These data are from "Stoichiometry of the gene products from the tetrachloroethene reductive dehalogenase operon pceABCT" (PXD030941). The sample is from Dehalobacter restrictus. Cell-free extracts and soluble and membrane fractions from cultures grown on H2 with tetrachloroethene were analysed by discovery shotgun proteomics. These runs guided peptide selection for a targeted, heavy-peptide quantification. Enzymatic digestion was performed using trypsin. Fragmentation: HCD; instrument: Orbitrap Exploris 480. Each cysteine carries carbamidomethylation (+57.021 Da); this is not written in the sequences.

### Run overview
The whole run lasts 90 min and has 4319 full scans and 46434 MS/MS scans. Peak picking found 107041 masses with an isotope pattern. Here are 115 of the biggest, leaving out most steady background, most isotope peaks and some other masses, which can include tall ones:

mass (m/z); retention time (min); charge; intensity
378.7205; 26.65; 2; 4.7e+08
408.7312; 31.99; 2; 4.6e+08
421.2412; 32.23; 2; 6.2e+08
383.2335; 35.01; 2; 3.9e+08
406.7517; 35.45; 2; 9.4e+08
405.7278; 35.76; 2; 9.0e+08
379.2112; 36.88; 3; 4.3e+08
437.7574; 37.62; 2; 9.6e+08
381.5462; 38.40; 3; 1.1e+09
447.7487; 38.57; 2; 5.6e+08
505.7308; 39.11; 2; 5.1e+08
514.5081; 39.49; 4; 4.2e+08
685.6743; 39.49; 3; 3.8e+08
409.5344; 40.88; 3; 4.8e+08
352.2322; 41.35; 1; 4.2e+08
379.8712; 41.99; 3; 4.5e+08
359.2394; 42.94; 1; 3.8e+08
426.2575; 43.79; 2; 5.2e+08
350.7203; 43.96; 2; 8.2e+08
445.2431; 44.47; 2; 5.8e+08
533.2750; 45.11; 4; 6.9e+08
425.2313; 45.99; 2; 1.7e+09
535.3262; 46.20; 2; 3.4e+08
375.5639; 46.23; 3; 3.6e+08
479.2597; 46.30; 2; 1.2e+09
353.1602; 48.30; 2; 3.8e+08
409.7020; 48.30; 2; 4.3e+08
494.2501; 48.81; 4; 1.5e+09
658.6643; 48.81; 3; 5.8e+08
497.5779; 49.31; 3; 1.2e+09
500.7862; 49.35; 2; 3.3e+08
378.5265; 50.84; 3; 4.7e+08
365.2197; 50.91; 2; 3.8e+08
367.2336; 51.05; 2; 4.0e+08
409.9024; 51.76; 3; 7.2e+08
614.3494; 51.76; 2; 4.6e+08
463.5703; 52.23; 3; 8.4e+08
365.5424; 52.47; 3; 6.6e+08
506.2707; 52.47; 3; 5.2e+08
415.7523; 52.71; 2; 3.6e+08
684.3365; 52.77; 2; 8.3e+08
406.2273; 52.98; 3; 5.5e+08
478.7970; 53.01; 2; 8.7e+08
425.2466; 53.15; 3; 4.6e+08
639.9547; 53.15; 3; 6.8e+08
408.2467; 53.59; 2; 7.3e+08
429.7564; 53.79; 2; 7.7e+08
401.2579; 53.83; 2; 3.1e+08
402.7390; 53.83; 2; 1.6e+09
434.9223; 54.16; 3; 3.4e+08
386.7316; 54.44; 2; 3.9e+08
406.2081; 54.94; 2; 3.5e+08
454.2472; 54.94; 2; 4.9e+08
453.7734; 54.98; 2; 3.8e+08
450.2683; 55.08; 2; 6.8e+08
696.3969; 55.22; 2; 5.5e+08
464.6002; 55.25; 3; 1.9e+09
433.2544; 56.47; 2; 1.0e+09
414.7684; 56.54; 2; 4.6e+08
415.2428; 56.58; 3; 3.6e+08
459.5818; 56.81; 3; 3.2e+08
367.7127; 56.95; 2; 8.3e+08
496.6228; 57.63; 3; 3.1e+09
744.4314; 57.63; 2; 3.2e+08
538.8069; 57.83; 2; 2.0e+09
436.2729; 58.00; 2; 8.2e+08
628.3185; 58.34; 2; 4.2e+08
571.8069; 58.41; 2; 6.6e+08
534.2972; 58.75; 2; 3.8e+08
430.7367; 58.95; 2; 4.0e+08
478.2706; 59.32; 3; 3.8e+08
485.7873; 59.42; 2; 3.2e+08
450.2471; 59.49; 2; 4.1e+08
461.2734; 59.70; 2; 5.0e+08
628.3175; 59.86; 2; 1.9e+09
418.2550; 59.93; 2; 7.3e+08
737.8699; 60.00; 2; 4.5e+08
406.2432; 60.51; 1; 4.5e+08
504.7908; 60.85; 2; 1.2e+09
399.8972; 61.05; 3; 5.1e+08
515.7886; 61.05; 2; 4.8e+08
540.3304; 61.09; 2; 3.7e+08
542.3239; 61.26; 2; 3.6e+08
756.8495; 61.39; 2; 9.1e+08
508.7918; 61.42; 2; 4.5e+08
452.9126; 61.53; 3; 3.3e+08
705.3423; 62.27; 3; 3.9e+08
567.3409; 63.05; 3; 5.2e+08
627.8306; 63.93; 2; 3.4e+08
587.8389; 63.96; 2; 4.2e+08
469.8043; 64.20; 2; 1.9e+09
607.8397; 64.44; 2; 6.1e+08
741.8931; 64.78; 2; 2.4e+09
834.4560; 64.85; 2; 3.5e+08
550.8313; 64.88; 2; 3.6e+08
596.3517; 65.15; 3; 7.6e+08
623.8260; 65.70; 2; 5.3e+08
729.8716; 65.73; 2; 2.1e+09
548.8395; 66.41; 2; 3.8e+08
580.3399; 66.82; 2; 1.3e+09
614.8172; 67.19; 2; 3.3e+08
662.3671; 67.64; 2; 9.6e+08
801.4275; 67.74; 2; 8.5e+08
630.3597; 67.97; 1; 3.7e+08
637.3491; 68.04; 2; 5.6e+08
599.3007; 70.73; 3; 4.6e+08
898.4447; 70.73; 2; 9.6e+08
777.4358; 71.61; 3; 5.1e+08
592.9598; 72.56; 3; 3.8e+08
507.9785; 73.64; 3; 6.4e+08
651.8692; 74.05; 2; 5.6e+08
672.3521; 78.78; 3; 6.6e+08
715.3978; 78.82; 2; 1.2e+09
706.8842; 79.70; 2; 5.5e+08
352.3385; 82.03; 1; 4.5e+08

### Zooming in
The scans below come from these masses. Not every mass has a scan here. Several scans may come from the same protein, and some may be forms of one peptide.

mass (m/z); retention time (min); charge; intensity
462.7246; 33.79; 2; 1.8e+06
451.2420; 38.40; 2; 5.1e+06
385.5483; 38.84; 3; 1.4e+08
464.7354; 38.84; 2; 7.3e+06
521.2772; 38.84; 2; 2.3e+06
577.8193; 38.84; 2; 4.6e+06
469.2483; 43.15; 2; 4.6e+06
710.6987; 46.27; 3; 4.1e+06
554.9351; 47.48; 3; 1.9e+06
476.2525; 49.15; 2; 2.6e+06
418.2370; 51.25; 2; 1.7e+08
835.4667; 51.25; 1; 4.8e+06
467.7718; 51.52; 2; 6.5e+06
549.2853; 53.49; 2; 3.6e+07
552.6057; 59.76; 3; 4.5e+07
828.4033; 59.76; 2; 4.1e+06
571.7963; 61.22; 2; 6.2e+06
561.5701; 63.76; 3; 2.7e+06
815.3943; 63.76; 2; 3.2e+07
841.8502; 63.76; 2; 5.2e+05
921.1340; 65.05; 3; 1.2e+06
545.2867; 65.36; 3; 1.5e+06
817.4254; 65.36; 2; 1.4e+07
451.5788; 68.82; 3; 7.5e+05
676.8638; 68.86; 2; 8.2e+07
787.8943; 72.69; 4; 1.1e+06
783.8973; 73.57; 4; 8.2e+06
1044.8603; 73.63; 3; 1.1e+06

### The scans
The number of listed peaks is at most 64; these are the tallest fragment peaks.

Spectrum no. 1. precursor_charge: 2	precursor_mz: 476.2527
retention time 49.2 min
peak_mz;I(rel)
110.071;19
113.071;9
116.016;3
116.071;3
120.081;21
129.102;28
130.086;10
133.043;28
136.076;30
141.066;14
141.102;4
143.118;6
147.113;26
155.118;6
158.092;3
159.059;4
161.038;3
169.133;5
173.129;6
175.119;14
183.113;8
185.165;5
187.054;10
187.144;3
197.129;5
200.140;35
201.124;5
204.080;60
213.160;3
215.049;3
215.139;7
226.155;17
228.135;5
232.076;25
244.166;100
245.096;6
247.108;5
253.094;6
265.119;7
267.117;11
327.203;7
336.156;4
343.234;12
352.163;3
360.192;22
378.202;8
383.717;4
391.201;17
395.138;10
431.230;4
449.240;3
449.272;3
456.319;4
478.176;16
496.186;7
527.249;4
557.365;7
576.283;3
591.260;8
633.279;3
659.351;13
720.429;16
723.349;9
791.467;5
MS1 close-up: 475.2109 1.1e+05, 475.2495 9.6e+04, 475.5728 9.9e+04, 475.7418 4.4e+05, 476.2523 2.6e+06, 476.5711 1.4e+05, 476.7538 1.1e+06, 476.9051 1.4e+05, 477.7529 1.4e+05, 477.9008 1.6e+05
Best match: CAYTIVPK, secure, 99%
Protein: LL-diaminopimelate aminotransferase (dapL, A0A857DJM9)
Ions assigned: 147.113 = y1 | 244.166 = y2 | 343.234 = y3 | 456.319 = y4 | 557.365 = y5 | 720.429 = y6 | 791.467 = y7 | 232.076 = b2 | 395.138 = b3 | 496.186 = b4 | 129.102 = y1-H2O | 130.086 = y1-NH3 | 226.155 = y2-H2O | 478.176 = b4-H2O | 591.260 = b5-H2O | 133.043 = a1 | 204.080 = a2 | 169.133 = internal VP-CO | 185.165 = internal IV-CO | 187.144 = internal TI-CO | 197.129 = internal VP | 213.160 = internal IV | 215.139 = internal TI | 247.108 = internal YT-H2O | 265.119 = internal YT | 336.156 = internal AYT | 360.192 = internal YTI-H2O | 378.202 = internal YTI | 449.240 = internal AYTI | 136.076 = Y immonium

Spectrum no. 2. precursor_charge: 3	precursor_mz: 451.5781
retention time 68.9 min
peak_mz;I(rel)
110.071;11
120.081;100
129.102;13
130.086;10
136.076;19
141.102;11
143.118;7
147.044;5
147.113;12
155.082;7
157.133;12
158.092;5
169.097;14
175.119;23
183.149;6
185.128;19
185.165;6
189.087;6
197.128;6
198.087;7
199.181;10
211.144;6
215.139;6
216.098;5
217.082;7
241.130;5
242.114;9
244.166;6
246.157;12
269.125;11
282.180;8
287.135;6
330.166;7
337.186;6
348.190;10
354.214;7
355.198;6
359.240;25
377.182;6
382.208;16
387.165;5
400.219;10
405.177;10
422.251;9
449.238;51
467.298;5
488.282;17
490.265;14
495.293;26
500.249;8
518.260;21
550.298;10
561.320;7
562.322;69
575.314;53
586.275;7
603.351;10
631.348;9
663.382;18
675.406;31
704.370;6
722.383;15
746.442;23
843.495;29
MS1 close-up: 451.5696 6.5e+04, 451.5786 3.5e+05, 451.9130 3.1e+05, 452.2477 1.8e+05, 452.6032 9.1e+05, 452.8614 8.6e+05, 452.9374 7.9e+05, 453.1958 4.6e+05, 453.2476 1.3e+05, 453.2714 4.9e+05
Best match: LPGSYLFSEIAR, secure, 99%
Protein: LL-diaminopimelate aminotransferase (dapL, A0A857DJM9)
Ions assigned: 175.119 = y1 | 246.157 = y2 | 359.240 = y3 | 488.282 = y4 | 575.314 = y5 | 722.383 = y6 | 211.144 = b2 | 355.198 = b4 | 518.260 = b5 | 631.348 = b6 | 158.092 = y1-NH3 | 704.370 = y6-H2O | 337.186 = b4-H2O | 500.249 = b5-H2O | 183.149 = a2 | 490.265 = a5 | 603.351 = a6 | 242.114 = internal PGS | 330.166 = internal SEI | 348.190 = internal LFS | 405.177 = internal PGSY | 120.081 = F immonium | 136.076 = Y immonium

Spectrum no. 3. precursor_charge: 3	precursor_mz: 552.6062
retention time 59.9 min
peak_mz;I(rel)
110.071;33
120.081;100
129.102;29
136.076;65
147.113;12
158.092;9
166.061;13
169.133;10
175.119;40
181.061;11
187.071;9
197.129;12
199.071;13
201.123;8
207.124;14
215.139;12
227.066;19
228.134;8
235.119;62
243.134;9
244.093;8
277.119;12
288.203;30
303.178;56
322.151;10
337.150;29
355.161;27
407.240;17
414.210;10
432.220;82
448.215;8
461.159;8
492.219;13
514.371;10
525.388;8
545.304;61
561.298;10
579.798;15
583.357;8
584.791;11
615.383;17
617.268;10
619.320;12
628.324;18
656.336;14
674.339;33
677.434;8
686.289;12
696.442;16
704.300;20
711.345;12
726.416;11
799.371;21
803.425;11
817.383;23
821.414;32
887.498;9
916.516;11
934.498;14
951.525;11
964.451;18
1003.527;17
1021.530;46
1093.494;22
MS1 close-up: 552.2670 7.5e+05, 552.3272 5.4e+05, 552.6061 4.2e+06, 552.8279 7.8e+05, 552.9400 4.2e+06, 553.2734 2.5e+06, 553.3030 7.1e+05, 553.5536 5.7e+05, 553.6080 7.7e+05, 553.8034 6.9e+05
Best match: EDGVPHSIFEIEGAR, secure, 99%
Protein: LL-diaminopimelate aminotransferase (dapL, A0A857DJM9)
Ions assigned: 175.119 = y1 | 303.178 = y3 | 432.220 = y4 | 545.304 = y5 | 821.414 = y7 | 934.498 = y8 | 1021.530 = y9 | 579.798 = y10++ | 628.324 = y11++ | 158.092 = y1-NH3 | 414.210 = y4-H2O | 656.336 = y6-H2O | 1003.527 = y9-H2O | 619.320 = y11-H2O++ | 227.066 = b2-H2O | 617.268 = b6-H2O | 704.300 = b7-H2O | 817.383 = b8-H2O | 964.451 = b9-H2O | 1093.494 = b10-H2O | 169.133 = internal VP-CO | 187.071 = internal EG | 197.129 = internal VP | 201.123 = internal SI | 207.124 = internal PH-CO | 215.139 = internal EI-CO | 235.119 = internal PH | 243.134 = internal EI | 277.119 = internal FE | 322.151 = internal PHS | 711.345 = internal PHSIFE | 110.071 = H immonium | 120.081 = F immonium

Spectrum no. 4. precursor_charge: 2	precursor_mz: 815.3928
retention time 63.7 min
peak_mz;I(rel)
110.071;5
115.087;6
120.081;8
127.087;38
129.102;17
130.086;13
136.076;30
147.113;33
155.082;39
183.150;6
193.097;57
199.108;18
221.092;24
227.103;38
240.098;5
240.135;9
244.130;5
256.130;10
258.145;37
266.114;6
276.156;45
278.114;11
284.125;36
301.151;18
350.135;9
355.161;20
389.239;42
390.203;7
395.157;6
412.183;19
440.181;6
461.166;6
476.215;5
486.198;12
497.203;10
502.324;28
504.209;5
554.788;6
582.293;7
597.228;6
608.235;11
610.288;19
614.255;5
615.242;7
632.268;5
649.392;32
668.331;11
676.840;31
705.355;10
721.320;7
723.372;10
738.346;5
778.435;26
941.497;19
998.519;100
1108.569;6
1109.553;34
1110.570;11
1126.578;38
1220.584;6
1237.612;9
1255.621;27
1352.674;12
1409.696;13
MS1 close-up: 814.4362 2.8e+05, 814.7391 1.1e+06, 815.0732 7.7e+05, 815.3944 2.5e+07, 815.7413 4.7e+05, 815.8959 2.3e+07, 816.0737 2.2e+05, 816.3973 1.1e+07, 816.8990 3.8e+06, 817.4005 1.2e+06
Best match: GYGPEQGYEFLIEK, secure, 99%
Protein: LL-diaminopimelate aminotransferase (dapL, A0A857DJM9)
Ions assigned: 147.113 = y1 | 276.156 = y2 | 389.239 = y3 | 502.324 = y4 | 649.392 = y5 | 778.435 = y6 | 941.497 = y7 | 998.519 = y8 | 1126.578 = y9 | 1255.621 = y10 | 1352.674 = y11 | 676.840 = y11++ | 1409.696 = y12 | 705.355 = y12++ | 221.092 = b2 | 278.114 = b3 | 504.209 = b5 | 632.268 = b6 | 129.102 = y1-H2O | 130.086 = y1-NH3 | 258.145 = y2-H2O | 1108.569 = y9-H2O | 1109.553 = y9-NH3 | 554.788 = y9-H2O++ | 1237.612 = y10-H2O | 668.331 = y11-NH3++ | 486.198 = b5-H2O | 614.255 = b6-H2O | 615.242 = b6-NH3 | 193.097 = a2 | 476.215 = a5 | 127.087 = internal GP-CO | 155.082 = internal GP | 199.108 = internal PE-CO | 227.103 = internal PE | 266.114 = internal GPE-H2O | 284.125 = internal GPE | 350.135 = internal GYE | 355.161 = internal PEQ | 390.203 = internal EFL | 412.183 = internal GPEQ | 440.181 = internal YEF | 497.203 = internal GYEF | 120.081 = F immonium | 136.076 = Y immonium

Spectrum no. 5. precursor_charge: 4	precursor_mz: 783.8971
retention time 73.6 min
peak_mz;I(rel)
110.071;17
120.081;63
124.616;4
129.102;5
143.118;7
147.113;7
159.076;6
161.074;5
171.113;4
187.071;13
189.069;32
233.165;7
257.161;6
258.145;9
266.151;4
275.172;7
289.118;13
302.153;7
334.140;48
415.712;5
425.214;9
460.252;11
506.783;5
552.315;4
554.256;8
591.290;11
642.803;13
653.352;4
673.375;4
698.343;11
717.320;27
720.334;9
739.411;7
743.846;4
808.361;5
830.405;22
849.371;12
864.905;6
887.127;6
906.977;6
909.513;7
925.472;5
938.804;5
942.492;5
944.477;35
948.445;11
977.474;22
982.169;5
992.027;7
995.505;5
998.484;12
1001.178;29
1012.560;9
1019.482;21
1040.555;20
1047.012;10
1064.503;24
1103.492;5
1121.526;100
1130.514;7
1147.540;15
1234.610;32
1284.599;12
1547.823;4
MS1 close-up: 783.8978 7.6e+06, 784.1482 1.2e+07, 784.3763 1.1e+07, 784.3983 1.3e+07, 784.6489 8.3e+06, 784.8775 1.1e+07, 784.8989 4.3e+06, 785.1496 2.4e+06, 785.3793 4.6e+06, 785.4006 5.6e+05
Best match: MGIGDVTRPLPPAVIEAMHQAVEEMGQQK, secure, 99%
Protein: LL-diaminopimelate aminotransferase (dapL, A0A857DJM9)
Ions assigned: 147.113 = y1 | 275.172 = y2 | 460.252 = y4 | 591.290 = y5 | 720.334 = y6 | 849.371 = y7 | 948.445 = y8 | 1019.482 = y9 | 1147.540 = y10 | 1284.599 = y11 | 642.803 = y11++ | 743.846 = y13++ | 808.361 = y14++ | 864.905 = y15++ | 998.484 = y18++ | 1047.012 = y19++ | 698.343 = y19+++ | 887.127 = y24+++ | 925.472 = y25+++ | 944.477 = y26+++ | 982.169 = y27+++ | 1001.178 = y28+++ | 189.069 = b2 | 302.153 = b3 | 415.712 = b8++ | 1040.555 = b10 | 653.352 = b13++ | 129.102 = y1-H2O | 257.161 = y2-H2O | 258.145 = y2-NH3 | 1130.514 = y10-NH3 | 161.074 = a2 | 1012.560 = a10 | 143.118 = internal GI-CO | 171.113 = internal GI | 266.151 = internal PPA | 110.071 = H immonium
Probably mixed in: DAFLGSFLYEYSR (2+), giving 187.071 = b2 | 334.140 = b3 | 425.214 = y3 | 554.256 = y4 | 717.320 = y5 | 830.405 = y6 | 977.474 = y7 | 1064.503 = y8 | 1121.526 = y9 | 1234.610 = y10

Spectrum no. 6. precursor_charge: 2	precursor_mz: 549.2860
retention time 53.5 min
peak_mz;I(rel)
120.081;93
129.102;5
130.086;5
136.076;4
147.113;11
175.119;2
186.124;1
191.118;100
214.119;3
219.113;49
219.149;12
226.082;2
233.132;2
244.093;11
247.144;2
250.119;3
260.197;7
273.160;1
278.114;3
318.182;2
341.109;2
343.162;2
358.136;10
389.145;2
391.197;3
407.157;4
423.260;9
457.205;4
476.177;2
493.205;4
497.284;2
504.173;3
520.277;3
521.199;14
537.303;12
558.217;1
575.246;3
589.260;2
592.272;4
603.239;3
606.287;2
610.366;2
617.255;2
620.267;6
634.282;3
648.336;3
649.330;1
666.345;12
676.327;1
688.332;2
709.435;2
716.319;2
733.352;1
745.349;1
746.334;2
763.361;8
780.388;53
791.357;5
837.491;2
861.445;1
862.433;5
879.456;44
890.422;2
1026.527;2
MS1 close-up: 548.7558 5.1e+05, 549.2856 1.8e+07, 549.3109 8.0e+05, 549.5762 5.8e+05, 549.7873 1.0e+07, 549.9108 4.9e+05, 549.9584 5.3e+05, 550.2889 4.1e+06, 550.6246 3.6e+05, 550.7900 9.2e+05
Best match: AFVNENYLK, secure, 99%
Protein: LL-diaminopimelate aminotransferase (dapL, A0A857DJM9)
Ions assigned: 147.113 = y1 | 260.197 = y2 | 423.260 = y3 | 537.303 = y4 | 666.345 = y5 | 780.388 = y6 | 879.456 = y7 | 1026.527 = y8 | 219.113 = b2 | 318.182 = b3 | 129.102 = y1-H2O | 130.086 = y1-NH3 | 520.277 = y4-NH3 | 648.336 = y5-H2O | 763.361 = y6-NH3 | 861.445 = y7-H2O | 862.433 = y7-NH3 | 191.118 = a2 | 186.124 = internal VN-CO | 214.119 = internal VN | 219.149 = internal FV-CO | 226.082 = internal NE-H2O | 244.093 = internal NE | 247.144 = internal FV | 250.119 = internal NY-CO | 278.114 = internal NY | 343.162 = internal VNE | 358.136 = internal NEN | 389.145 = internal ENY-H2O | 391.197 = internal NYL | 407.157 = internal ENY | 457.205 = internal VNEN | 521.199 = internal NENY | 120.081 = F immonium | 136.076 = Y immonium

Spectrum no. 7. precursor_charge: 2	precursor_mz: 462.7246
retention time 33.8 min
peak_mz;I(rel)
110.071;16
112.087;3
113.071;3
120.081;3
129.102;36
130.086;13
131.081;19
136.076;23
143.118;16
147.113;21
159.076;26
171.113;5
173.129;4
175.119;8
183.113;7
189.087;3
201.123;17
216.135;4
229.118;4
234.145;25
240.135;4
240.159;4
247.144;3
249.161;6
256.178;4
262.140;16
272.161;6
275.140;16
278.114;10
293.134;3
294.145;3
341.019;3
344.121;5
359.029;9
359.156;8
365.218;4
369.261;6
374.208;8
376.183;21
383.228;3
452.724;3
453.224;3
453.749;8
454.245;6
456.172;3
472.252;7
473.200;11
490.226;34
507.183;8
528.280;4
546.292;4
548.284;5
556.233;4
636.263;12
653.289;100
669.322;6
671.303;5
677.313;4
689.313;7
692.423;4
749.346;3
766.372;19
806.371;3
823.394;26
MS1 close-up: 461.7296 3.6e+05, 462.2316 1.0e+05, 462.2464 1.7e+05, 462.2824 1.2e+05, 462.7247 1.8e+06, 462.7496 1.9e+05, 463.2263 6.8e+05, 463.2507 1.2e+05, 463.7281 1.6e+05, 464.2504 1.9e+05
Best match: TGIYNNDK, secure, 99%
Protein: LL-diaminopimelate aminotransferase (dapL, A0A857DJM9)
Ions assigned: 147.113 = y1 | 262.140 = y2 | 376.183 = y3 | 490.226 = y4 | 653.289 = y5 | 766.372 = y6 | 823.394 = y7 | 159.076 = b2 | 272.161 = b3 | 129.102 = y1-H2O | 130.086 = y1-NH3 | 359.156 = y3-NH3 | 473.200 = y4-NH3 | 636.263 = y5-NH3 | 749.346 = y6-NH3 | 806.371 = y7-NH3 | 131.081 = a2 | 143.118 = internal GI-CO | 171.113 = internal GI | 278.114 = internal YN | 344.121 = internal NND | 507.183 = internal YNND | 136.076 = Y immonium

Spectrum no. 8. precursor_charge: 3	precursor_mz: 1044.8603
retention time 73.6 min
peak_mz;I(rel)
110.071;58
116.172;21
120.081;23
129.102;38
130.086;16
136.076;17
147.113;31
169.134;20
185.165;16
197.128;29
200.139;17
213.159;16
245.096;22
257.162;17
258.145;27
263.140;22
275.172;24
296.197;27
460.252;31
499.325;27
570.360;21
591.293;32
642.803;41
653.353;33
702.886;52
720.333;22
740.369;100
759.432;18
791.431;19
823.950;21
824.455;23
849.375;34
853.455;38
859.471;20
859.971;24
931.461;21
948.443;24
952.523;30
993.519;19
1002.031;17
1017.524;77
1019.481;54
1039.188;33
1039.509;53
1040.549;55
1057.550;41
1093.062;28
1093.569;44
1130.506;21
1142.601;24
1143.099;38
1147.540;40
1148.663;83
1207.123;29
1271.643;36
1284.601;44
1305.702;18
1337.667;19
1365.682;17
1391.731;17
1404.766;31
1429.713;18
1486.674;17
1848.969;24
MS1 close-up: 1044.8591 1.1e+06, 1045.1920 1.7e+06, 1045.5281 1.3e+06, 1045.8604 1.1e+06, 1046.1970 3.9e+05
Same neutral mass as scan 5, at another charge and at about the same time. The peaks in common include that scan's y5, y6, y7, y8, y9, y10, y11 and y11++.
Best match: MGIGDVTRPLPPAVIEAMHQAVEEMGQQK, secure, 99%
Protein: LL-diaminopimelate aminotransferase (dapL, A0A857DJM9)
Ions assigned: 147.113 = y1 | 275.172 = y2 | 460.252 = y4 | 591.293 = y5 | 720.333 = y6 | 849.375 = y7 | 948.443 = y8 | 1019.481 = y9 | 1147.540 = y10 | 1284.601 = y11 | 642.803 = y11++ | 1486.674 = y13 | 1040.549 = b10 | 1305.702 = b13 | 653.353 = b13++ | 1404.766 = b14 | 702.886 = b14++ | 759.432 = b15++ | 823.950 = b16++ | 859.471 = b17++ | 1848.969 = b18 | 993.519 = b19++ | 1057.550 = b20++ | 1093.062 = b21++ | 1142.601 = b22++ | 1207.123 = b23++ | 1271.643 = b24++ | 1365.682 = b26++ | 1429.713 = b27++ | 129.102 = y1-H2O | 130.086 = y1-NH3 | 257.162 = y2-H2O | 258.145 = y2-NH3 | 1130.506 = y10-NH3 | 1039.188 = parent-NH3+++ | 185.165 = internal VI-CO | 213.159 = internal VI | 110.071 = H immonium | 824.455 = b16++ 13C | 859.971 = b17++ 13C | 1093.569 = b21++ 13C | 1143.099 = b22++ 13C

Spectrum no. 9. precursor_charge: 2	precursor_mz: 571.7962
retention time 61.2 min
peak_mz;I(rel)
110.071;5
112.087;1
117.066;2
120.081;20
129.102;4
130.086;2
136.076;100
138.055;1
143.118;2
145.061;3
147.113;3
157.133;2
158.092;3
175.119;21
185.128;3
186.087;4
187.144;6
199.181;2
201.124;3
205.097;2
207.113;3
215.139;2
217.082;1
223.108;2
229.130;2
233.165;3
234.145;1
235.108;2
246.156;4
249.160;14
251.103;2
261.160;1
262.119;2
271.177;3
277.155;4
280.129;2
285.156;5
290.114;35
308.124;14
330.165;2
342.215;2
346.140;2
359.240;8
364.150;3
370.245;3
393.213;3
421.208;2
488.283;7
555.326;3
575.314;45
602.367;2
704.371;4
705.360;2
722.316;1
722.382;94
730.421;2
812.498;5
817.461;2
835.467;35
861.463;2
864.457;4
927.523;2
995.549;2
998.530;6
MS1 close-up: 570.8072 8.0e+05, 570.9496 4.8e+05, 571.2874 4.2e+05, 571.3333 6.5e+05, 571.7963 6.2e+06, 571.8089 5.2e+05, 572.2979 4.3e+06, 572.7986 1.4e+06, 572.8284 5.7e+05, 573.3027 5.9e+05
Against scan 2, the neutral mass is about 210.13 Da lighter. Shared peaks include scan 2's y1, y2, y3, y4, y5 and y6. Shifted by that mass: scan 2's b4 to 145.061 (b2 here), b5 to 308.124 (b3 here), b6 to 421.208 (b4 here).
Best match: GSYLFSEIAR, secure, 99%
Protein: LL-diaminopimelate aminotransferase (dapL, A0A857DJM9)
Ions assigned: 175.119 = y1 | 246.156 = y2 | 359.240 = y3 | 488.283 = y4 | 575.314 = y5 | 722.382 = y6 | 835.467 = y7 | 998.530 = y8 | 145.061 = b2 | 308.124 = b3 | 421.208 = b4 | 158.092 = y1-NH3 | 229.130 = y2-NH3 | 342.215 = y3-NH3 | 704.371 = y6-H2O | 705.360 = y6-NH3 | 817.461 = y7-H2O | 290.114 = b3-H2O | 117.066 = a2 | 280.129 = a3 | 393.213 = a4 | 157.133 = internal IA-CO | 185.128 = internal IA | 207.113 = internal FS-CO | 217.082 = internal SE | 223.108 = internal SY-CO | 233.165 = internal LF-CO | 235.108 = internal FS | 249.160 = internal YL-CO | 251.103 = internal SY | 261.160 = internal LF | 277.155 = internal YL | 330.165 = internal SEI | 346.140 = internal FSE-H2O | 364.150 = internal FSE | 112.087 = R-NH3 immonium | 120.081 = F immonium | 136.076 = Y immonium

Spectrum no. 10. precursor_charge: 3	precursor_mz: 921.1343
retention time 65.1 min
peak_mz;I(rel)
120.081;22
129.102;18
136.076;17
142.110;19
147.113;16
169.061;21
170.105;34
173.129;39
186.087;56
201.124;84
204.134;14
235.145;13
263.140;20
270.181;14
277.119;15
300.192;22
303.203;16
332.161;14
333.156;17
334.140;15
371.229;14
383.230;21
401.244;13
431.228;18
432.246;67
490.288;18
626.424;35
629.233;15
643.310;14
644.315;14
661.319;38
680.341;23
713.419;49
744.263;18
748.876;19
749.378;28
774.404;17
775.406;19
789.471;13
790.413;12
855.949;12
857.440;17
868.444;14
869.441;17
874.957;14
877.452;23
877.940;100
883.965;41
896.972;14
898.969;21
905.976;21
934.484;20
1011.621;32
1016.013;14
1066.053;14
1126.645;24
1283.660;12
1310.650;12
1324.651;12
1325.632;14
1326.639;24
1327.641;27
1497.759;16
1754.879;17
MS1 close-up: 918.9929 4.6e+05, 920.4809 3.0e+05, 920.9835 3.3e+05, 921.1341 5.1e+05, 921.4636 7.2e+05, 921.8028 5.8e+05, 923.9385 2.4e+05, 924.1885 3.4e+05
Best match: GQFEGIVYLPCNQEN[Deamidated]GLKPALPSTK, probable, 90%
Protein: LL-diaminopimelate aminotransferase (dapL, A0A857DJM9)
Ions assigned: 147.113 = y1 | 432.246 = y4 | 713.419 = y7 | 1011.621 = y10 | 1126.645 = y11 | 1754.879 = y16 | 877.940 = y16++ | 934.484 = y17++ | 1016.013 = y18++ | 186.087 = b2 | 333.156 = b3 | 129.102 = y1-H2O | 169.061 = b2-NH3 | 270.181 = internal GIV | 334.140 = internal FEG | 629.233 = internal PCNQE | 744.263 = internal PCNQEN[Deamidated] | 120.081 = F immonium | 136.076 = Y immonium

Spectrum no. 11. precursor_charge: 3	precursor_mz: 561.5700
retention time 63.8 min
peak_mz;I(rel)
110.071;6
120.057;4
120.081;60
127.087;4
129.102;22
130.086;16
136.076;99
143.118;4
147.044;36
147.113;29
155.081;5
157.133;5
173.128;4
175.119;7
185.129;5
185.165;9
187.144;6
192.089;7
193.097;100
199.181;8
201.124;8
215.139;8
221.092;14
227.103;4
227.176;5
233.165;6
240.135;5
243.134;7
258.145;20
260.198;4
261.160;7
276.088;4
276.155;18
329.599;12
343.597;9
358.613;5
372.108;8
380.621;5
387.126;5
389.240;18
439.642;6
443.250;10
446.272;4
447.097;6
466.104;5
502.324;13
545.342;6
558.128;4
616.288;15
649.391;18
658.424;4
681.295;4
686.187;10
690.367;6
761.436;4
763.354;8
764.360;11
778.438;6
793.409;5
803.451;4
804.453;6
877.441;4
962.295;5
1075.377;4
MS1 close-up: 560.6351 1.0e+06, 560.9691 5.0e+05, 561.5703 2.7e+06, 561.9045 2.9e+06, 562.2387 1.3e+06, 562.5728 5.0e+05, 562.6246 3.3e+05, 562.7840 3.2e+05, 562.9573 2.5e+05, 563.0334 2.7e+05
Compared with scan 4, this peptide measures about 52.92 Da heavier. Recurring here: that scan's b2, y1, y2, y3, y4, y5 and y6.
Best match: GYGPEQGYEFLIEK and an iron(III) ion in place of three protons (+52.911 Da), position not fixed by the fragments, probable, 90%
Protein: LL-diaminopimelate aminotransferase (dapL, A0A857DJM9)
Ions assigned: 147.113 = y1 | 276.155 = y2 | 389.240 = y3 | 502.324 = y4 | 649.391 = y5 | 778.438 = y6 | 221.092 = b2 | 129.102 = y1-H2O | 130.086 = y1-NH3 | 258.145 = y2-H2O | 193.097 = a2 | 127.087 = internal GP-CO | 155.081 = internal GP | 199.181 = internal LI-CO | 215.139 = internal IE-CO | 227.176 = internal LI | 233.165 = internal FL-CO | 243.134 = internal IE | 261.160 = internal FL | 120.081 = F immonium | 136.076 = Y immonium

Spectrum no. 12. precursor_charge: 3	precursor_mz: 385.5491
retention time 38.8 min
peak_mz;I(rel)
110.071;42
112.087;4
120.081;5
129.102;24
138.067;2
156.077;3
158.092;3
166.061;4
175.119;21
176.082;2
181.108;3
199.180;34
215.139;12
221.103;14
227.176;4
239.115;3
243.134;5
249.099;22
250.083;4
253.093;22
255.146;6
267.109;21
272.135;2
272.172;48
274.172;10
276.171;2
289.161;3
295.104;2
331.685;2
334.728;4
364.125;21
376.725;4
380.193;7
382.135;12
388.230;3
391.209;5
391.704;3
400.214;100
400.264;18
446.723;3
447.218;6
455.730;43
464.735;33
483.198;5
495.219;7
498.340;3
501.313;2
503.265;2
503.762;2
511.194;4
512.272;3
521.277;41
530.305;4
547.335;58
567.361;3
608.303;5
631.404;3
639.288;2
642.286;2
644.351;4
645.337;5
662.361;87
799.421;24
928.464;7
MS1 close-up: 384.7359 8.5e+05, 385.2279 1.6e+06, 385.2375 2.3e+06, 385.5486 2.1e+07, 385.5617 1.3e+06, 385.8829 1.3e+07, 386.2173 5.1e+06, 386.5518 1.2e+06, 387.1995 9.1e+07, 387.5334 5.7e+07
Best match: IIEHDFKPR, secure, 99%
Protein: LL-diaminopimelate aminotransferase (dapL, A0A857DJM9)
Ions assigned: 175.119 = y1 | 272.172 = y2 | 400.264 = y3 | 547.335 = y4 | 274.172 = y4++ | 662.361 = y5 | 331.685 = y5++ | 799.421 = y6 | 400.214 = y6++ | 928.464 = y7 | 464.735 = y7++ | 521.277 = y8++ | 227.176 = b2 | 608.303 = b5 | 158.092 = y1-NH3 | 255.146 = y2-NH3 | 530.305 = y4-NH3 | 644.351 = y5-H2O | 645.337 = y5-NH3 | 391.209 = y6-H2O++ | 391.704 = y6-NH3++ | 455.730 = y7-H2O++ | 512.272 = y8-H2O++ | 199.180 = a2 | 215.139 = internal IE-CO | 239.115 = internal EH-CO | 243.134 = internal IE | 249.099 = internal EH-H2O | 253.093 = internal HD | 267.109 = internal EH | 276.171 = internal FK | 364.125 = internal EHD-H2O | 380.193 = internal IEH | 382.135 = internal EHD | 495.219 = internal IEHD | 110.071 = H immonium | 112.087 = R-NH3 immonium | 120.081 = F immonium

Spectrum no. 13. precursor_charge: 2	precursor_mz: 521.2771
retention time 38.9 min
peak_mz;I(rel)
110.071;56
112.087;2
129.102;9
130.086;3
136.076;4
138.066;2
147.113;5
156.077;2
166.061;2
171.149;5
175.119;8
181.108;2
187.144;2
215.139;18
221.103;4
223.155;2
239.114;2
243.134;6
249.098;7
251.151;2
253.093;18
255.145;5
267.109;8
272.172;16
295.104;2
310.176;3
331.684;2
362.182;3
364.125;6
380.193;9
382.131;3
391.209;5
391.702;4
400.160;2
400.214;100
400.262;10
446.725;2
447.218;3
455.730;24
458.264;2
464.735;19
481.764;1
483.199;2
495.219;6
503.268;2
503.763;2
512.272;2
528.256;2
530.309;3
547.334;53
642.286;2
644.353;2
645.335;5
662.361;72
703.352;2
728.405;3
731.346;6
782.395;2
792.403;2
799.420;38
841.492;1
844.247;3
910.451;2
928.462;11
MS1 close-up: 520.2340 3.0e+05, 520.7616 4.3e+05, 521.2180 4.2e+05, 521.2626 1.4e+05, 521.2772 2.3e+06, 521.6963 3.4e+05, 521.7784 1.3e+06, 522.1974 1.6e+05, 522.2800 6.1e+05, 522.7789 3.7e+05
Against scan 12, this peptide measures about 113.09 Da lighter. The two peak together, so the shorter may have broken off the longer in the ion source. Shared peaks include scan 12's y3, y4, y5, y5++, y6, y6++, y7 and y7++. Shifted by that mass: that scan's b5 to 495.219 (b4 here).
Best match: IEHDFKPR, secure, 99%
Protein: LL-diaminopimelate aminotransferase (dapL, A0A857DJM9)
Ions assigned: 175.119 = y1 | 272.172 = y2 | 400.262 = y3 | 547.334 = y4 | 662.361 = y5 | 331.684 = y5++ | 799.420 = y6 | 400.214 = y6++ | 928.462 = y7 | 464.735 = y7++ | 243.134 = b2 | 380.193 = b3 | 495.219 = b4 | 642.286 = b5 | 255.145 = y2-NH3 | 530.309 = y4-NH3 | 644.353 = y5-H2O | 645.335 = y5-NH3 | 782.395 = y6-NH3 | 391.209 = y6-H2O++ | 391.702 = y6-NH3++ | 910.451 = y7-H2O | 455.730 = y7-H2O++ | 362.182 = b3-H2O | 215.139 = a2 | 512.272 = parent-H2O++ | 239.114 = internal EH-CO | 249.098 = internal EH-H2O | 253.093 = internal HD | 267.109 = internal EH | 400.160 = internal HDF | 528.256 = internal HDFK | 110.071 = H immonium | 112.087 = R-NH3 immonium

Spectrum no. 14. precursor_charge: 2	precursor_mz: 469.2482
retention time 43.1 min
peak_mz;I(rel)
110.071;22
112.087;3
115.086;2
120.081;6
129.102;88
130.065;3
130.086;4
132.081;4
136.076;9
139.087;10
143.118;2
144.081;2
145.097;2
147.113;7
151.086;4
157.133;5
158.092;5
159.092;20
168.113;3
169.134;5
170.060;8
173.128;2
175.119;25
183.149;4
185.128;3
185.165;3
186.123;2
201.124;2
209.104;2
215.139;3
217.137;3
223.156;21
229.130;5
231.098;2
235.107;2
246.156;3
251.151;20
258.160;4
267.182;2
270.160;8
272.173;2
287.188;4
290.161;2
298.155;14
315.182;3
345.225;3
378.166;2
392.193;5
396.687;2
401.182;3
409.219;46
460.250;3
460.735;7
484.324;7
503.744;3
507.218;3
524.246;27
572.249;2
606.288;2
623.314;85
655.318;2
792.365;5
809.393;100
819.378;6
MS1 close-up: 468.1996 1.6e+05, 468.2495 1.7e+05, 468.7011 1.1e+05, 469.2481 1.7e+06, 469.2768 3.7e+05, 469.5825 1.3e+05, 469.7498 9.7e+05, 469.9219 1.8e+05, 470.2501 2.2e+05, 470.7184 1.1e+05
Best match: KWVDYAR, secure, 99%
Protein: LL-diaminopimelate aminotransferase (dapL, A0A857DJM9)
Ions assigned: 175.119 = y1 | 246.156 = y2 | 409.219 = y3 | 524.246 = y4 | 623.314 = y5 | 809.393 = y6 | 315.182 = b2 | 158.092 = y1-NH3 | 229.130 = y2-NH3 | 392.193 = y3-NH3 | 507.218 = y4-NH3 | 606.288 = y5-NH3 | 792.365 = y6-NH3 | 396.687 = y6-NH3++ | 298.155 = b2-NH3 | 287.188 = a2 | 460.735 = parent-NH3++ | 235.107 = internal YA | 378.166 = internal VDY | 401.182 = internal WVD | 112.087 = R-NH3 immonium | 136.076 = Y immonium | 159.092 = W immonium

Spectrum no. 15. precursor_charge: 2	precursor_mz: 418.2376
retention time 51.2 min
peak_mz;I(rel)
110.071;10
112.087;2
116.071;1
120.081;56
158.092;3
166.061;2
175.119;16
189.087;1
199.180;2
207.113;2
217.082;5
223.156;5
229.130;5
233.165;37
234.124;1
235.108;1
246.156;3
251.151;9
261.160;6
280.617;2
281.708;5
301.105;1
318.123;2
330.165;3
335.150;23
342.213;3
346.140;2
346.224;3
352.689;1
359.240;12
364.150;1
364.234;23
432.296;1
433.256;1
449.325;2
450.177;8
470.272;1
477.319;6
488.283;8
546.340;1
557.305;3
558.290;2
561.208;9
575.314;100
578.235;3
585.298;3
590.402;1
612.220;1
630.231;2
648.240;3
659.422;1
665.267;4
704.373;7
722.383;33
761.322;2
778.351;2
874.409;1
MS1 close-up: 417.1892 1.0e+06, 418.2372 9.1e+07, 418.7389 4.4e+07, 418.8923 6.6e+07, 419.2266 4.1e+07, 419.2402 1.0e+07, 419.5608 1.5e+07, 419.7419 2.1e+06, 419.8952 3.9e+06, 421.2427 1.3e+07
Compared with scan 9, the neutral mass is about 307.12 Da lighter. Shared peaks include scan 9's y1, y2, y3, y4, y5 and y6.
Best match: LFSEIAR, secure, 99%
Protein: LL-diaminopimelate aminotransferase (dapL, A0A857DJM9)
Ions assigned: 175.119 = y1 | 246.156 = y2 | 359.240 = y3 | 488.283 = y4 | 575.314 = y5 | 722.383 = y6 | 261.160 = b2 | 158.092 = y1-NH3 | 229.130 = y2-NH3 | 342.213 = y3-NH3 | 470.272 = y4-H2O | 557.305 = y5-H2O | 558.290 = y5-NH3 | 704.373 = y6-H2O | 352.689 = y6-H2O++ | 233.165 = a2 | 189.087 = internal SE-CO | 207.113 = internal FS-CO | 217.082 = internal SE | 235.108 = internal FS | 330.165 = internal SEI | 346.140 = internal FSE-H2O | 364.150 = internal FSE | 112.087 = R-NH3 immonium | 120.081 = F immonium
Probably mixed in: LLHILSQDCR (3+), giving 335.150 = y2 | 364.234 = b3 | 450.177 = y3 | 477.319 = b4 | 578.235 = y4 | 590.402 = b5 | 665.267 = y5 | 778.351 = y6

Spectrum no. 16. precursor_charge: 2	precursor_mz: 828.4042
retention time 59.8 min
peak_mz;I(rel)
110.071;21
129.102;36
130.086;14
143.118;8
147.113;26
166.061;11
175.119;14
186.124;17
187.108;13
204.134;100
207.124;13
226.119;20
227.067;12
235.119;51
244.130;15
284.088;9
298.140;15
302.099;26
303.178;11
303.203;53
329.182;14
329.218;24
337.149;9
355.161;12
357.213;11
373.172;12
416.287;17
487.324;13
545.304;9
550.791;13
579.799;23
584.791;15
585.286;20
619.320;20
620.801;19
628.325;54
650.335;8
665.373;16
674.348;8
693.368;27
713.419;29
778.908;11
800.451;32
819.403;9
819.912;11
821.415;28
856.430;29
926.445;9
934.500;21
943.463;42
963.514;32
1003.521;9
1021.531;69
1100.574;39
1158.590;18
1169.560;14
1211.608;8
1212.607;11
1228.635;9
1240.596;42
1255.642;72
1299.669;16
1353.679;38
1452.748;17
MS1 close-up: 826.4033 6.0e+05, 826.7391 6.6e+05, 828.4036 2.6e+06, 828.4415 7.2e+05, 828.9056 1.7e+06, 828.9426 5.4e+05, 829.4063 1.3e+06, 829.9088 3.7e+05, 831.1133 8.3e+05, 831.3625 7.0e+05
Same neutral mass as scan 3, in a different charge state and at about the same time. Recurring here: scan 3's y1, y3, y5, y7, y8, y9, y10++ and y11++.
Best match: EDGVPHSIFEIEGAR, secure, 99%
Protein: LL-diaminopimelate aminotransferase (dapL, A0A857DJM9)
Ions assigned: 175.119 = y1 | 303.178 = y3 | 545.304 = y5 | 674.348 = y6 | 821.415 = y7 | 934.500 = y8 | 1021.531 = y9 | 1158.590 = y10 | 579.799 = y10++ | 1255.642 = y11 | 628.325 = y11++ | 302.099 = b3 | 1003.521 = y9-H2O | 619.320 = y11-H2O++ | 227.067 = b2-H2O | 284.088 = b3-H2O | 819.403 = parent-H2O++ | 110.071 = H immonium | 819.912 = parent-H2O++ 13C

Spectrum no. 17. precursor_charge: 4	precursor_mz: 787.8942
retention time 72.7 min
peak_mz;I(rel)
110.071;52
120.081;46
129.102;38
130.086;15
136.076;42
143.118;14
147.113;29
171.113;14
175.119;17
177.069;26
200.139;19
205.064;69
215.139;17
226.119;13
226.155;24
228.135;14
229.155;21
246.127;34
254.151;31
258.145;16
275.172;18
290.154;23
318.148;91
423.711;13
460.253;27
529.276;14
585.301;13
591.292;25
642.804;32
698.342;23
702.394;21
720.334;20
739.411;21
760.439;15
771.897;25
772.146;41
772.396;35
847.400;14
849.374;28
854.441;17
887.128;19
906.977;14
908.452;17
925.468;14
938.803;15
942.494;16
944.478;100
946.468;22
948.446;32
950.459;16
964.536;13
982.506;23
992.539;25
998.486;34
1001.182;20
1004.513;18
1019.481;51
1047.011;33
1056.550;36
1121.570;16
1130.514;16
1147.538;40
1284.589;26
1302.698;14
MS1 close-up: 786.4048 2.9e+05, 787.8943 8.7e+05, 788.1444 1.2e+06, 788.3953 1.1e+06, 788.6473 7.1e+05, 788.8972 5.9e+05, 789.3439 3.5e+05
Compared with scan 5, the neutral mass is about 15.99 Da heavier. The peaks in common include that scan's y11++, y18++, y19++, y19+++, y24+++, y25+++, y26+++ and y28+++. Moved by the same mass, divided by the ion's charge: scan 5's b2 to 205.064, b3 to 318.148, b8++ to 423.711, b10 to 1056.550.
Best match: M[Oxidation]GIGDVTRPLPPAVIEAMHQAVEEMGQQK, secure, 99%
Protein: LL-diaminopimelate aminotransferase (dapL, A0A857DJM9)
Ions assigned: 147.113 = y1 | 275.172 = y2 | 460.253 = y4 | 591.292 = y5 | 720.334 = y6 | 849.374 = y7 | 948.446 = y8 | 1019.481 = y9 | 1147.538 = y10 | 1284.589 = y11 | 642.804 = y11++ | 998.486 = y18++ | 1047.011 = y19++ | 698.342 = y19+++ | 887.128 = y24+++ | 925.468 = y25+++ | 944.478 = y26+++ | 1001.182 = y28+++ | 205.064 = b2 | 318.148 = b3 | 423.711 = b8++ | 1056.550 = b10 | 129.102 = y1-H2O | 130.086 = y1-NH3 | 258.145 = y2-NH3 | 1130.514 = y10-NH3 | 254.151 = b3-CH4SO | 177.069 = a2 | 290.154 = a3 | 771.897 = parent-CH4SO++++ | 143.118 = internal GI-CO | 171.113 = internal GI | 228.135 = internal GIG | 110.071 = H immonium | 772.146 = parent-CH4SO++++ 13C | 772.396 = parent-CH4SO++++ 13C2

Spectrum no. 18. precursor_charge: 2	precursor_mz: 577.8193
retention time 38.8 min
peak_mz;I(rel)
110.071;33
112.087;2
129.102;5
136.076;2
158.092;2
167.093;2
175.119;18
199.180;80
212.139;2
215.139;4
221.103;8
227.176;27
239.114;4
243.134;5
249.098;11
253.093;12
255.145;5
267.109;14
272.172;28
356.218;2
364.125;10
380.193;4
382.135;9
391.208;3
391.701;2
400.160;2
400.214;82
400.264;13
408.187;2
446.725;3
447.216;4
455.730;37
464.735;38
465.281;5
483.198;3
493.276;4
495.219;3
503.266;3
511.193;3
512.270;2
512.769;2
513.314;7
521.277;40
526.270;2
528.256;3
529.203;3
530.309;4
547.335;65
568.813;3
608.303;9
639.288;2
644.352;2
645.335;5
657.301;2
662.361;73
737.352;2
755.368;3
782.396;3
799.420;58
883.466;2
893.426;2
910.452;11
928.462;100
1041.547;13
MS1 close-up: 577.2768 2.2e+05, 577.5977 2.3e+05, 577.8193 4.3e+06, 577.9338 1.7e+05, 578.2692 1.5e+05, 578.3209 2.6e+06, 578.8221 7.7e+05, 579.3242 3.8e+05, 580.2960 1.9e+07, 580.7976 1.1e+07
The same neutral mass as scan 12, in a different charge state and at about the same time. Recurring here: scan 12's y3, y4, y5, y6, y6++, y7, y7++ and y8++.
Best match: IIEHDFKPR, secure, 99%
Protein: LL-diaminopimelate aminotransferase (dapL, A0A857DJM9)
Ions assigned: 175.119 = y1 | 272.172 = y2 | 400.264 = y3 | 547.335 = y4 | 662.361 = y5 | 799.420 = y6 | 400.214 = y6++ | 928.462 = y7 | 464.735 = y7++ | 1041.547 = y8 | 521.277 = y8++ | 227.176 = b2 | 356.218 = b3 | 493.276 = b4 | 608.303 = b5 | 755.368 = b6 | 883.466 = b7 | 158.092 = y1-NH3 | 255.145 = y2-NH3 | 530.309 = y4-NH3 | 644.352 = y5-H2O | 645.335 = y5-NH3 | 782.396 = y6-NH3 | 391.208 = y6-H2O++ | 391.701 = y6-NH3++ | 910.452 = y7-H2O | 455.730 = y7-H2O++ | 512.270 = y8-H2O++ | 512.769 = y8-NH3++ | 199.180 = a2 | 465.281 = a4 | 568.813 = parent-H2O++ | 215.139 = internal IE-CO | 239.114 = internal EH-CO | 243.134 = internal IE | 249.098 = internal EH-H2O | 253.093 = internal HD | 267.109 = internal EH | 364.125 = internal EHD-H2O | 380.193 = internal IEH | 382.135 = internal EHD | 400.160 = internal HDF | 495.219 = internal IEHD | 528.256 = internal HDFK | 529.203 = internal EHDF | 110.071 = H immonium | 112.087 = R-NH3 immonium

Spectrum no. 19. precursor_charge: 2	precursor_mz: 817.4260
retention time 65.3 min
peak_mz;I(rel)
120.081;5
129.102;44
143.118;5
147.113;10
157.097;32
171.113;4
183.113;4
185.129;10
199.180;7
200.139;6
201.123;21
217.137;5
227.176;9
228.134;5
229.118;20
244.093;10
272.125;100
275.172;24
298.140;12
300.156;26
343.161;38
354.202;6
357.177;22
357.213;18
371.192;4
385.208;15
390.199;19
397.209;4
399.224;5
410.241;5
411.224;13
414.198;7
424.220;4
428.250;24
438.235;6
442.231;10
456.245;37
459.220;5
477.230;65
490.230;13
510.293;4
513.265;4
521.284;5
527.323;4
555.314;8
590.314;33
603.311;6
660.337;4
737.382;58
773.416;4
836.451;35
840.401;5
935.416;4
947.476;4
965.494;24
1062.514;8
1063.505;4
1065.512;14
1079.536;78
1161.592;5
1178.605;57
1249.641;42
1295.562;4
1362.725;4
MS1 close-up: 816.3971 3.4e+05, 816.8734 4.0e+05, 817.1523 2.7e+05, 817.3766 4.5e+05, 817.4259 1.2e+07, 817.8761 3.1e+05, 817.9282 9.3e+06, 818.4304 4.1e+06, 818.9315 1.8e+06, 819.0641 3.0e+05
Best match: GVDLAVNEVFISDGAK, secure, 99%
Protein: LL-diaminopimelate aminotransferase (dapL, A0A857DJM9)
Ions assigned: 147.113 = y1 | 275.172 = y3 | 390.199 = y4 | 477.230 = y5 | 590.314 = y6 | 737.382 = y7 | 836.451 = y8 | 965.494 = y9 | 1079.536 = y10 | 1178.605 = y11 | 1249.641 = y12 | 1362.725 = y13 | 157.097 = b2 | 272.125 = b3 | 385.208 = b4 | 456.245 = b5 | 555.314 = b6 | 200.139 = y2-H2O | 201.123 = y2-NH3 | 459.220 = y5-H2O | 947.476 = y9-H2O | 1062.514 = y10-NH3 | 438.235 = b5-H2O | 129.102 = a2 | 357.213 = a4 | 428.250 = a5 | 143.118 = internal AV-CO | 171.113 = internal AV | 185.129 = internal LA | 229.118 = internal DL | 244.093 = internal NE | 300.156 = internal DLA | 343.161 = internal VNE | 399.224 = internal VDLA | 414.198 = internal AVNE | 442.231 = internal VNEV | 490.230 = internal NEVF | 120.081 = F immonium

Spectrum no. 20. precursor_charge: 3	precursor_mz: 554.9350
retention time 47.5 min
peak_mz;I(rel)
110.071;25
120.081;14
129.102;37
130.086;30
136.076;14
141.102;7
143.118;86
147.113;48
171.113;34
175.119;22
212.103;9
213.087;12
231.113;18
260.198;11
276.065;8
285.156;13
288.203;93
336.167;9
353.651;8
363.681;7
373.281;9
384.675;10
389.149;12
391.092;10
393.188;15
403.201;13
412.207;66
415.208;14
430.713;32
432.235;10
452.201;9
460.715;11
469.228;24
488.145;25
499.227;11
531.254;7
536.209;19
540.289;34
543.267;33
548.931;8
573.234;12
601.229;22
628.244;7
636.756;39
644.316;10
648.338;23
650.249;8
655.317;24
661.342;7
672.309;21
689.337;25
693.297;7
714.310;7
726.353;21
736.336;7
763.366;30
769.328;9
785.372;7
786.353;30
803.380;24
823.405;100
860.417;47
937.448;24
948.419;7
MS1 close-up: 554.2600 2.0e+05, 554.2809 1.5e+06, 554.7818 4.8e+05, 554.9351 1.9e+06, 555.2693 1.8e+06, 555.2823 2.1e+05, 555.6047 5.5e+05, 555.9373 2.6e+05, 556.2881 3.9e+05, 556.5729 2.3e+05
Best match: QFRQENPDCDLIK, secure, 99%
Protein: LL-diaminopimelate aminotransferase (dapL, A0A857DJM9)
Ions assigned: 147.113 = y1 | 260.198 = y2 | 373.281 = y3 | 648.338 = y5 | 763.366 = y6 | 860.417 = y7 | 430.713 = y7++ | 432.235 = b3 | 689.337 = b5 | 803.380 = b6 | 129.102 = y1-H2O | 130.086 = y1-NH3 | 415.208 = b3-NH3 | 543.267 = b4-NH3 | 672.309 = b5-NH3 | 336.167 = b5-H2O++ | 785.372 = b6-H2O | 786.353 = b6-NH3 | 393.188 = b6-H2O++ | 499.227 = b8-H2O++ | 636.756 = b10-H2O++ | 693.297 = b11-H2O++ | 661.342 = a5 | 548.931 = parent-H2O+++ | 389.149 = internal CDL | 391.092 = internal DCD | 488.145 = internal PDCD | 601.229 = internal PDCDL | 714.310 = internal PDCDLI | 120.081 = F immonium

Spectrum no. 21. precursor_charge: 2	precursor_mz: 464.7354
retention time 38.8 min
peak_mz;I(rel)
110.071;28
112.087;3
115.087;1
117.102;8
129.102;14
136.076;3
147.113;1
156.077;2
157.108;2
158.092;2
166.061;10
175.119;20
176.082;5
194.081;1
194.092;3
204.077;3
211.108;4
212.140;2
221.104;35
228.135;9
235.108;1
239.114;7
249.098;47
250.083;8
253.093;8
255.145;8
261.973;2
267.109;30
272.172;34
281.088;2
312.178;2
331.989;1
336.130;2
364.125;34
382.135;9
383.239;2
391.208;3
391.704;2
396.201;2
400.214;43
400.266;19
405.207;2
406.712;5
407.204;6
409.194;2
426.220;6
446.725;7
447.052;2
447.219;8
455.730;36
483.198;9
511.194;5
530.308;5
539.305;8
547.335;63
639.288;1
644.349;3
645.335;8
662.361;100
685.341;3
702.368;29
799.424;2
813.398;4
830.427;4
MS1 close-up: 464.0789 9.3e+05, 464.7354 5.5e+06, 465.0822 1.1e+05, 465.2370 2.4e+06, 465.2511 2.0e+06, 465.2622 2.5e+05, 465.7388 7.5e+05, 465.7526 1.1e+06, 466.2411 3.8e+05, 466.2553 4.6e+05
Compared with scan 13, this peptide measures about 113.08 Da lighter. The two peak together, so the shorter may have broken off the longer in the ion source. Shared peaks include that scan's y1, y2, y3, y4, y5, y6 and y6++. Moved by the same mass: scan 13's b3 to 267.109 (b2 here), b4 to 382.135 (b3 here).
Best match: EHDFKPR, secure, 99%
Protein: LL-diaminopimelate aminotransferase (dapL, A0A857DJM9)
Ions assigned: 175.119 = y1 | 272.172 = y2 | 400.266 = y3 | 547.335 = y4 | 662.361 = y5 | 799.424 = y6 | 400.214 = y6++ | 267.109 = b2 | 382.135 = b3 | 157.108 = y1-H2O | 158.092 = y1-NH3 | 255.145 = y2-NH3 | 383.239 = y3-NH3 | 530.308 = y4-NH3 | 644.349 = y5-H2O | 645.335 = y5-NH3 | 391.208 = y6-H2O++ | 391.704 = y6-NH3++ | 249.098 = b2-H2O | 364.125 = b3-H2O | 511.194 = b4-H2O | 639.288 = b5-H2O | 239.114 = a2 | 455.730 = parent-H2O++ | 253.093 = internal HD | 110.071 = H immonium | 112.087 = R-NH3 immonium

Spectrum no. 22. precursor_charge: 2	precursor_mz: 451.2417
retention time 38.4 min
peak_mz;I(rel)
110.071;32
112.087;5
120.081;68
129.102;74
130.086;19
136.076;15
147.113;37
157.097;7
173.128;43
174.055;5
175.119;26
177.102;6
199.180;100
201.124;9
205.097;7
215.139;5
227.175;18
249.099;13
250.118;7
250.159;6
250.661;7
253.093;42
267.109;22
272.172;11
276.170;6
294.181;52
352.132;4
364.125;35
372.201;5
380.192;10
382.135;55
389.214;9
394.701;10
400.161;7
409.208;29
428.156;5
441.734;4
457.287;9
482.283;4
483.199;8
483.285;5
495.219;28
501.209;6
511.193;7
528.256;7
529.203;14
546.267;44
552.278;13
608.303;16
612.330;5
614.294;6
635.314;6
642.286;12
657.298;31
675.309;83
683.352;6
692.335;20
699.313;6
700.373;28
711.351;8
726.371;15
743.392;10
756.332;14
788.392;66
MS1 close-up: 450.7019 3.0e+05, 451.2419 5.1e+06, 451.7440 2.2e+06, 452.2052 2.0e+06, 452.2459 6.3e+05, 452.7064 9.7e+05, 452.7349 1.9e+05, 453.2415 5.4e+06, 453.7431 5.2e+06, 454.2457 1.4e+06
Relative to scan 18, this peptide measures about 253.16 Da lighter. Shared peaks include scan 18's b2 and b5. Moved by the same mass: that scan's y3 to 147.113 (y1 here), y4 to 294.181 (y2 here), y5 to 409.208 (y3 here), y6 to 546.267 (y4 here), y7 to 675.309 (y5 here).
Best match: IIEHDFK, secure, 99%
Protein: LL-diaminopimelate aminotransferase (dapL, A0A857DJM9)
Ions assigned: 147.113 = y1 | 294.181 = y2 | 409.208 = y3 | 546.267 = y4 | 675.309 = y5 | 788.392 = y6 | 394.701 = y6++ | 227.175 = b2 | 608.303 = b5 | 129.102 = y1-H2O | 130.086 = y1-NH3 | 276.170 = y2-H2O | 528.256 = y4-H2O | 657.298 = y5-H2O | 199.180 = a2 | 249.099 = internal EH-H2O | 253.093 = internal HD | 267.109 = internal EH | 364.125 = internal EHD-H2O | 380.192 = internal IEH | 382.135 = internal EHD | 400.161 = internal HDF | 495.219 = internal IEHD | 529.203 = internal EHDF | 110.071 = H immonium | 120.081 = F immonium

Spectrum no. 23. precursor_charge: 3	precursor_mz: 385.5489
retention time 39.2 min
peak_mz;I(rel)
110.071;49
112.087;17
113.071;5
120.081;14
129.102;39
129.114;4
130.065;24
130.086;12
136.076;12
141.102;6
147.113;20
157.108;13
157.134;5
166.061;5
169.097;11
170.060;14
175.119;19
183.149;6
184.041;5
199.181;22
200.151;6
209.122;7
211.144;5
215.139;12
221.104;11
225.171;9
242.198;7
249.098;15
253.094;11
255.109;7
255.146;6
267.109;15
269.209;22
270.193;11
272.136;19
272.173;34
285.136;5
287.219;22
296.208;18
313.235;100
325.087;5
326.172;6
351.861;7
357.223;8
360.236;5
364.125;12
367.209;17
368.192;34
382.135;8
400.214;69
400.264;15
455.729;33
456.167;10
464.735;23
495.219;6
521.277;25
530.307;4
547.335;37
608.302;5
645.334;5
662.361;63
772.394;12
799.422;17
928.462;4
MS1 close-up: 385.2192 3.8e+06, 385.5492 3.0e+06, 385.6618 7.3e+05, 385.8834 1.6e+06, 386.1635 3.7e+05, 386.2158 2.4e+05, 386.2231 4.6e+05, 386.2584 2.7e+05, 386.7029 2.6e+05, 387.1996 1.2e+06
Same precursor as scan 12 and at about the same time. The peaks in common include scan 12's y3, y4, y5, y6, y6++, y7, y7++ and y8++.
Best match: IIEHDFKPR, secure, 99%
Protein: LL-diaminopimelate aminotransferase (dapL, A0A857DJM9)
Ions assigned: 175.119 = y1 | 272.173 = y2 | 400.264 = y3 | 547.335 = y4 | 662.361 = y5 | 799.422 = y6 | 400.214 = y6++ | 928.462 = y7 | 464.735 = y7++ | 521.277 = y8++ | 608.302 = b5 | 157.108 = y1-H2O | 255.146 = y2-NH3 | 530.307 = y4-NH3 | 645.334 = y5-NH3 | 455.729 = y7-H2O++ | 199.181 = a2 | 249.098 = internal EH-H2O | 253.094 = internal HD | 267.109 = internal EH | 364.125 = internal EHD-H2O | 382.135 = internal EHD | 495.219 = internal IEHD | 110.071 = H immonium | 112.087 = R-NH3 immonium | 120.081 = F immonium | 129.114 = R immonium

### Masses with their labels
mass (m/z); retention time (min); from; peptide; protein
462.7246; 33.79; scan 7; TGIYNNDK; dapL
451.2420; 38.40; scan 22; IIEHDFK; dapL
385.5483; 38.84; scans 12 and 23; IIEHDFKPR; dapL
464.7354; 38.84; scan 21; EHDFKPR; dapL
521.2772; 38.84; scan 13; IEHDFKPR; dapL
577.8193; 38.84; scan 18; IIEHDFKPR; dapL
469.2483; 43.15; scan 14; KWVDYAR; dapL
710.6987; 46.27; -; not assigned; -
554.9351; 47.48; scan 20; QFRQENPDCDLIK; dapL
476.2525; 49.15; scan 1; CAYTIVPK; dapL
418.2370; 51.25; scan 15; LFSEIAR; dapL
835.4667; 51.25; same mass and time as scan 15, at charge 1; LFSEIAR; dapL
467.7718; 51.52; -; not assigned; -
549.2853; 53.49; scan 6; AFVNENYLK; dapL
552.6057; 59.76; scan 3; EDGVPHSIFEIEGAR; dapL
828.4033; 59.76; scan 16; EDGVPHSIFEIEGAR; dapL
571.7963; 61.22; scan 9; GSYLFSEIAR; dapL
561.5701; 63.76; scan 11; GYGPEQGYEFLIEK with an iron(III) ion in place of three protons (+52.911 Da); the site is not settled; dapL
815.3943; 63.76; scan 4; GYGPEQGYEFLIEK; dapL
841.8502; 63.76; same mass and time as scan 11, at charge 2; GYGPEQGYEFLIEK + an iron(III) ion in place of three protons (+52.911 Da) (site open); dapL
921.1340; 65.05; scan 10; GQFEGIVYLPCNQEN[Deamidated]GLKPALPSTK; dapL
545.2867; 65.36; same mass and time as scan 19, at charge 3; GVDLAVNEVFISDGAK; dapL
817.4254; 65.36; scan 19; GVDLAVNEVFISDGAK; dapL
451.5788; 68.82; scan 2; LPGSYLFSEIAR; dapL
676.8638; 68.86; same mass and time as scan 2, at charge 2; LPGSYLFSEIAR; dapL
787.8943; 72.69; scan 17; M[Oxidation]GIGDVTRPLPPAVIEAMHQAVEEMGQQK; dapL
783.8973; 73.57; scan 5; MGIGDVTRPLPPAVIEAMHQAVEEMGQQK; dapL
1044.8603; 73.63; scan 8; MGIGDVTRPLPPAVIEAMHQAVEEMGQQK; dapL

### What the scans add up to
- Scans 1, 2, 3, 4, 5, 6, 7, 8, 9, 10, 11, 12, 13, 14, 15, 16, 17, 18, 19, 20, 21, 22 and 23: 17 peptides of LL-diaminopimelate aminotransferase (dapL, A0A857DJM9). These scans cover residues 2-22, 26-67, 71-109, 145-177, 201-207, 225-239 and 259-266 of its 411 residues.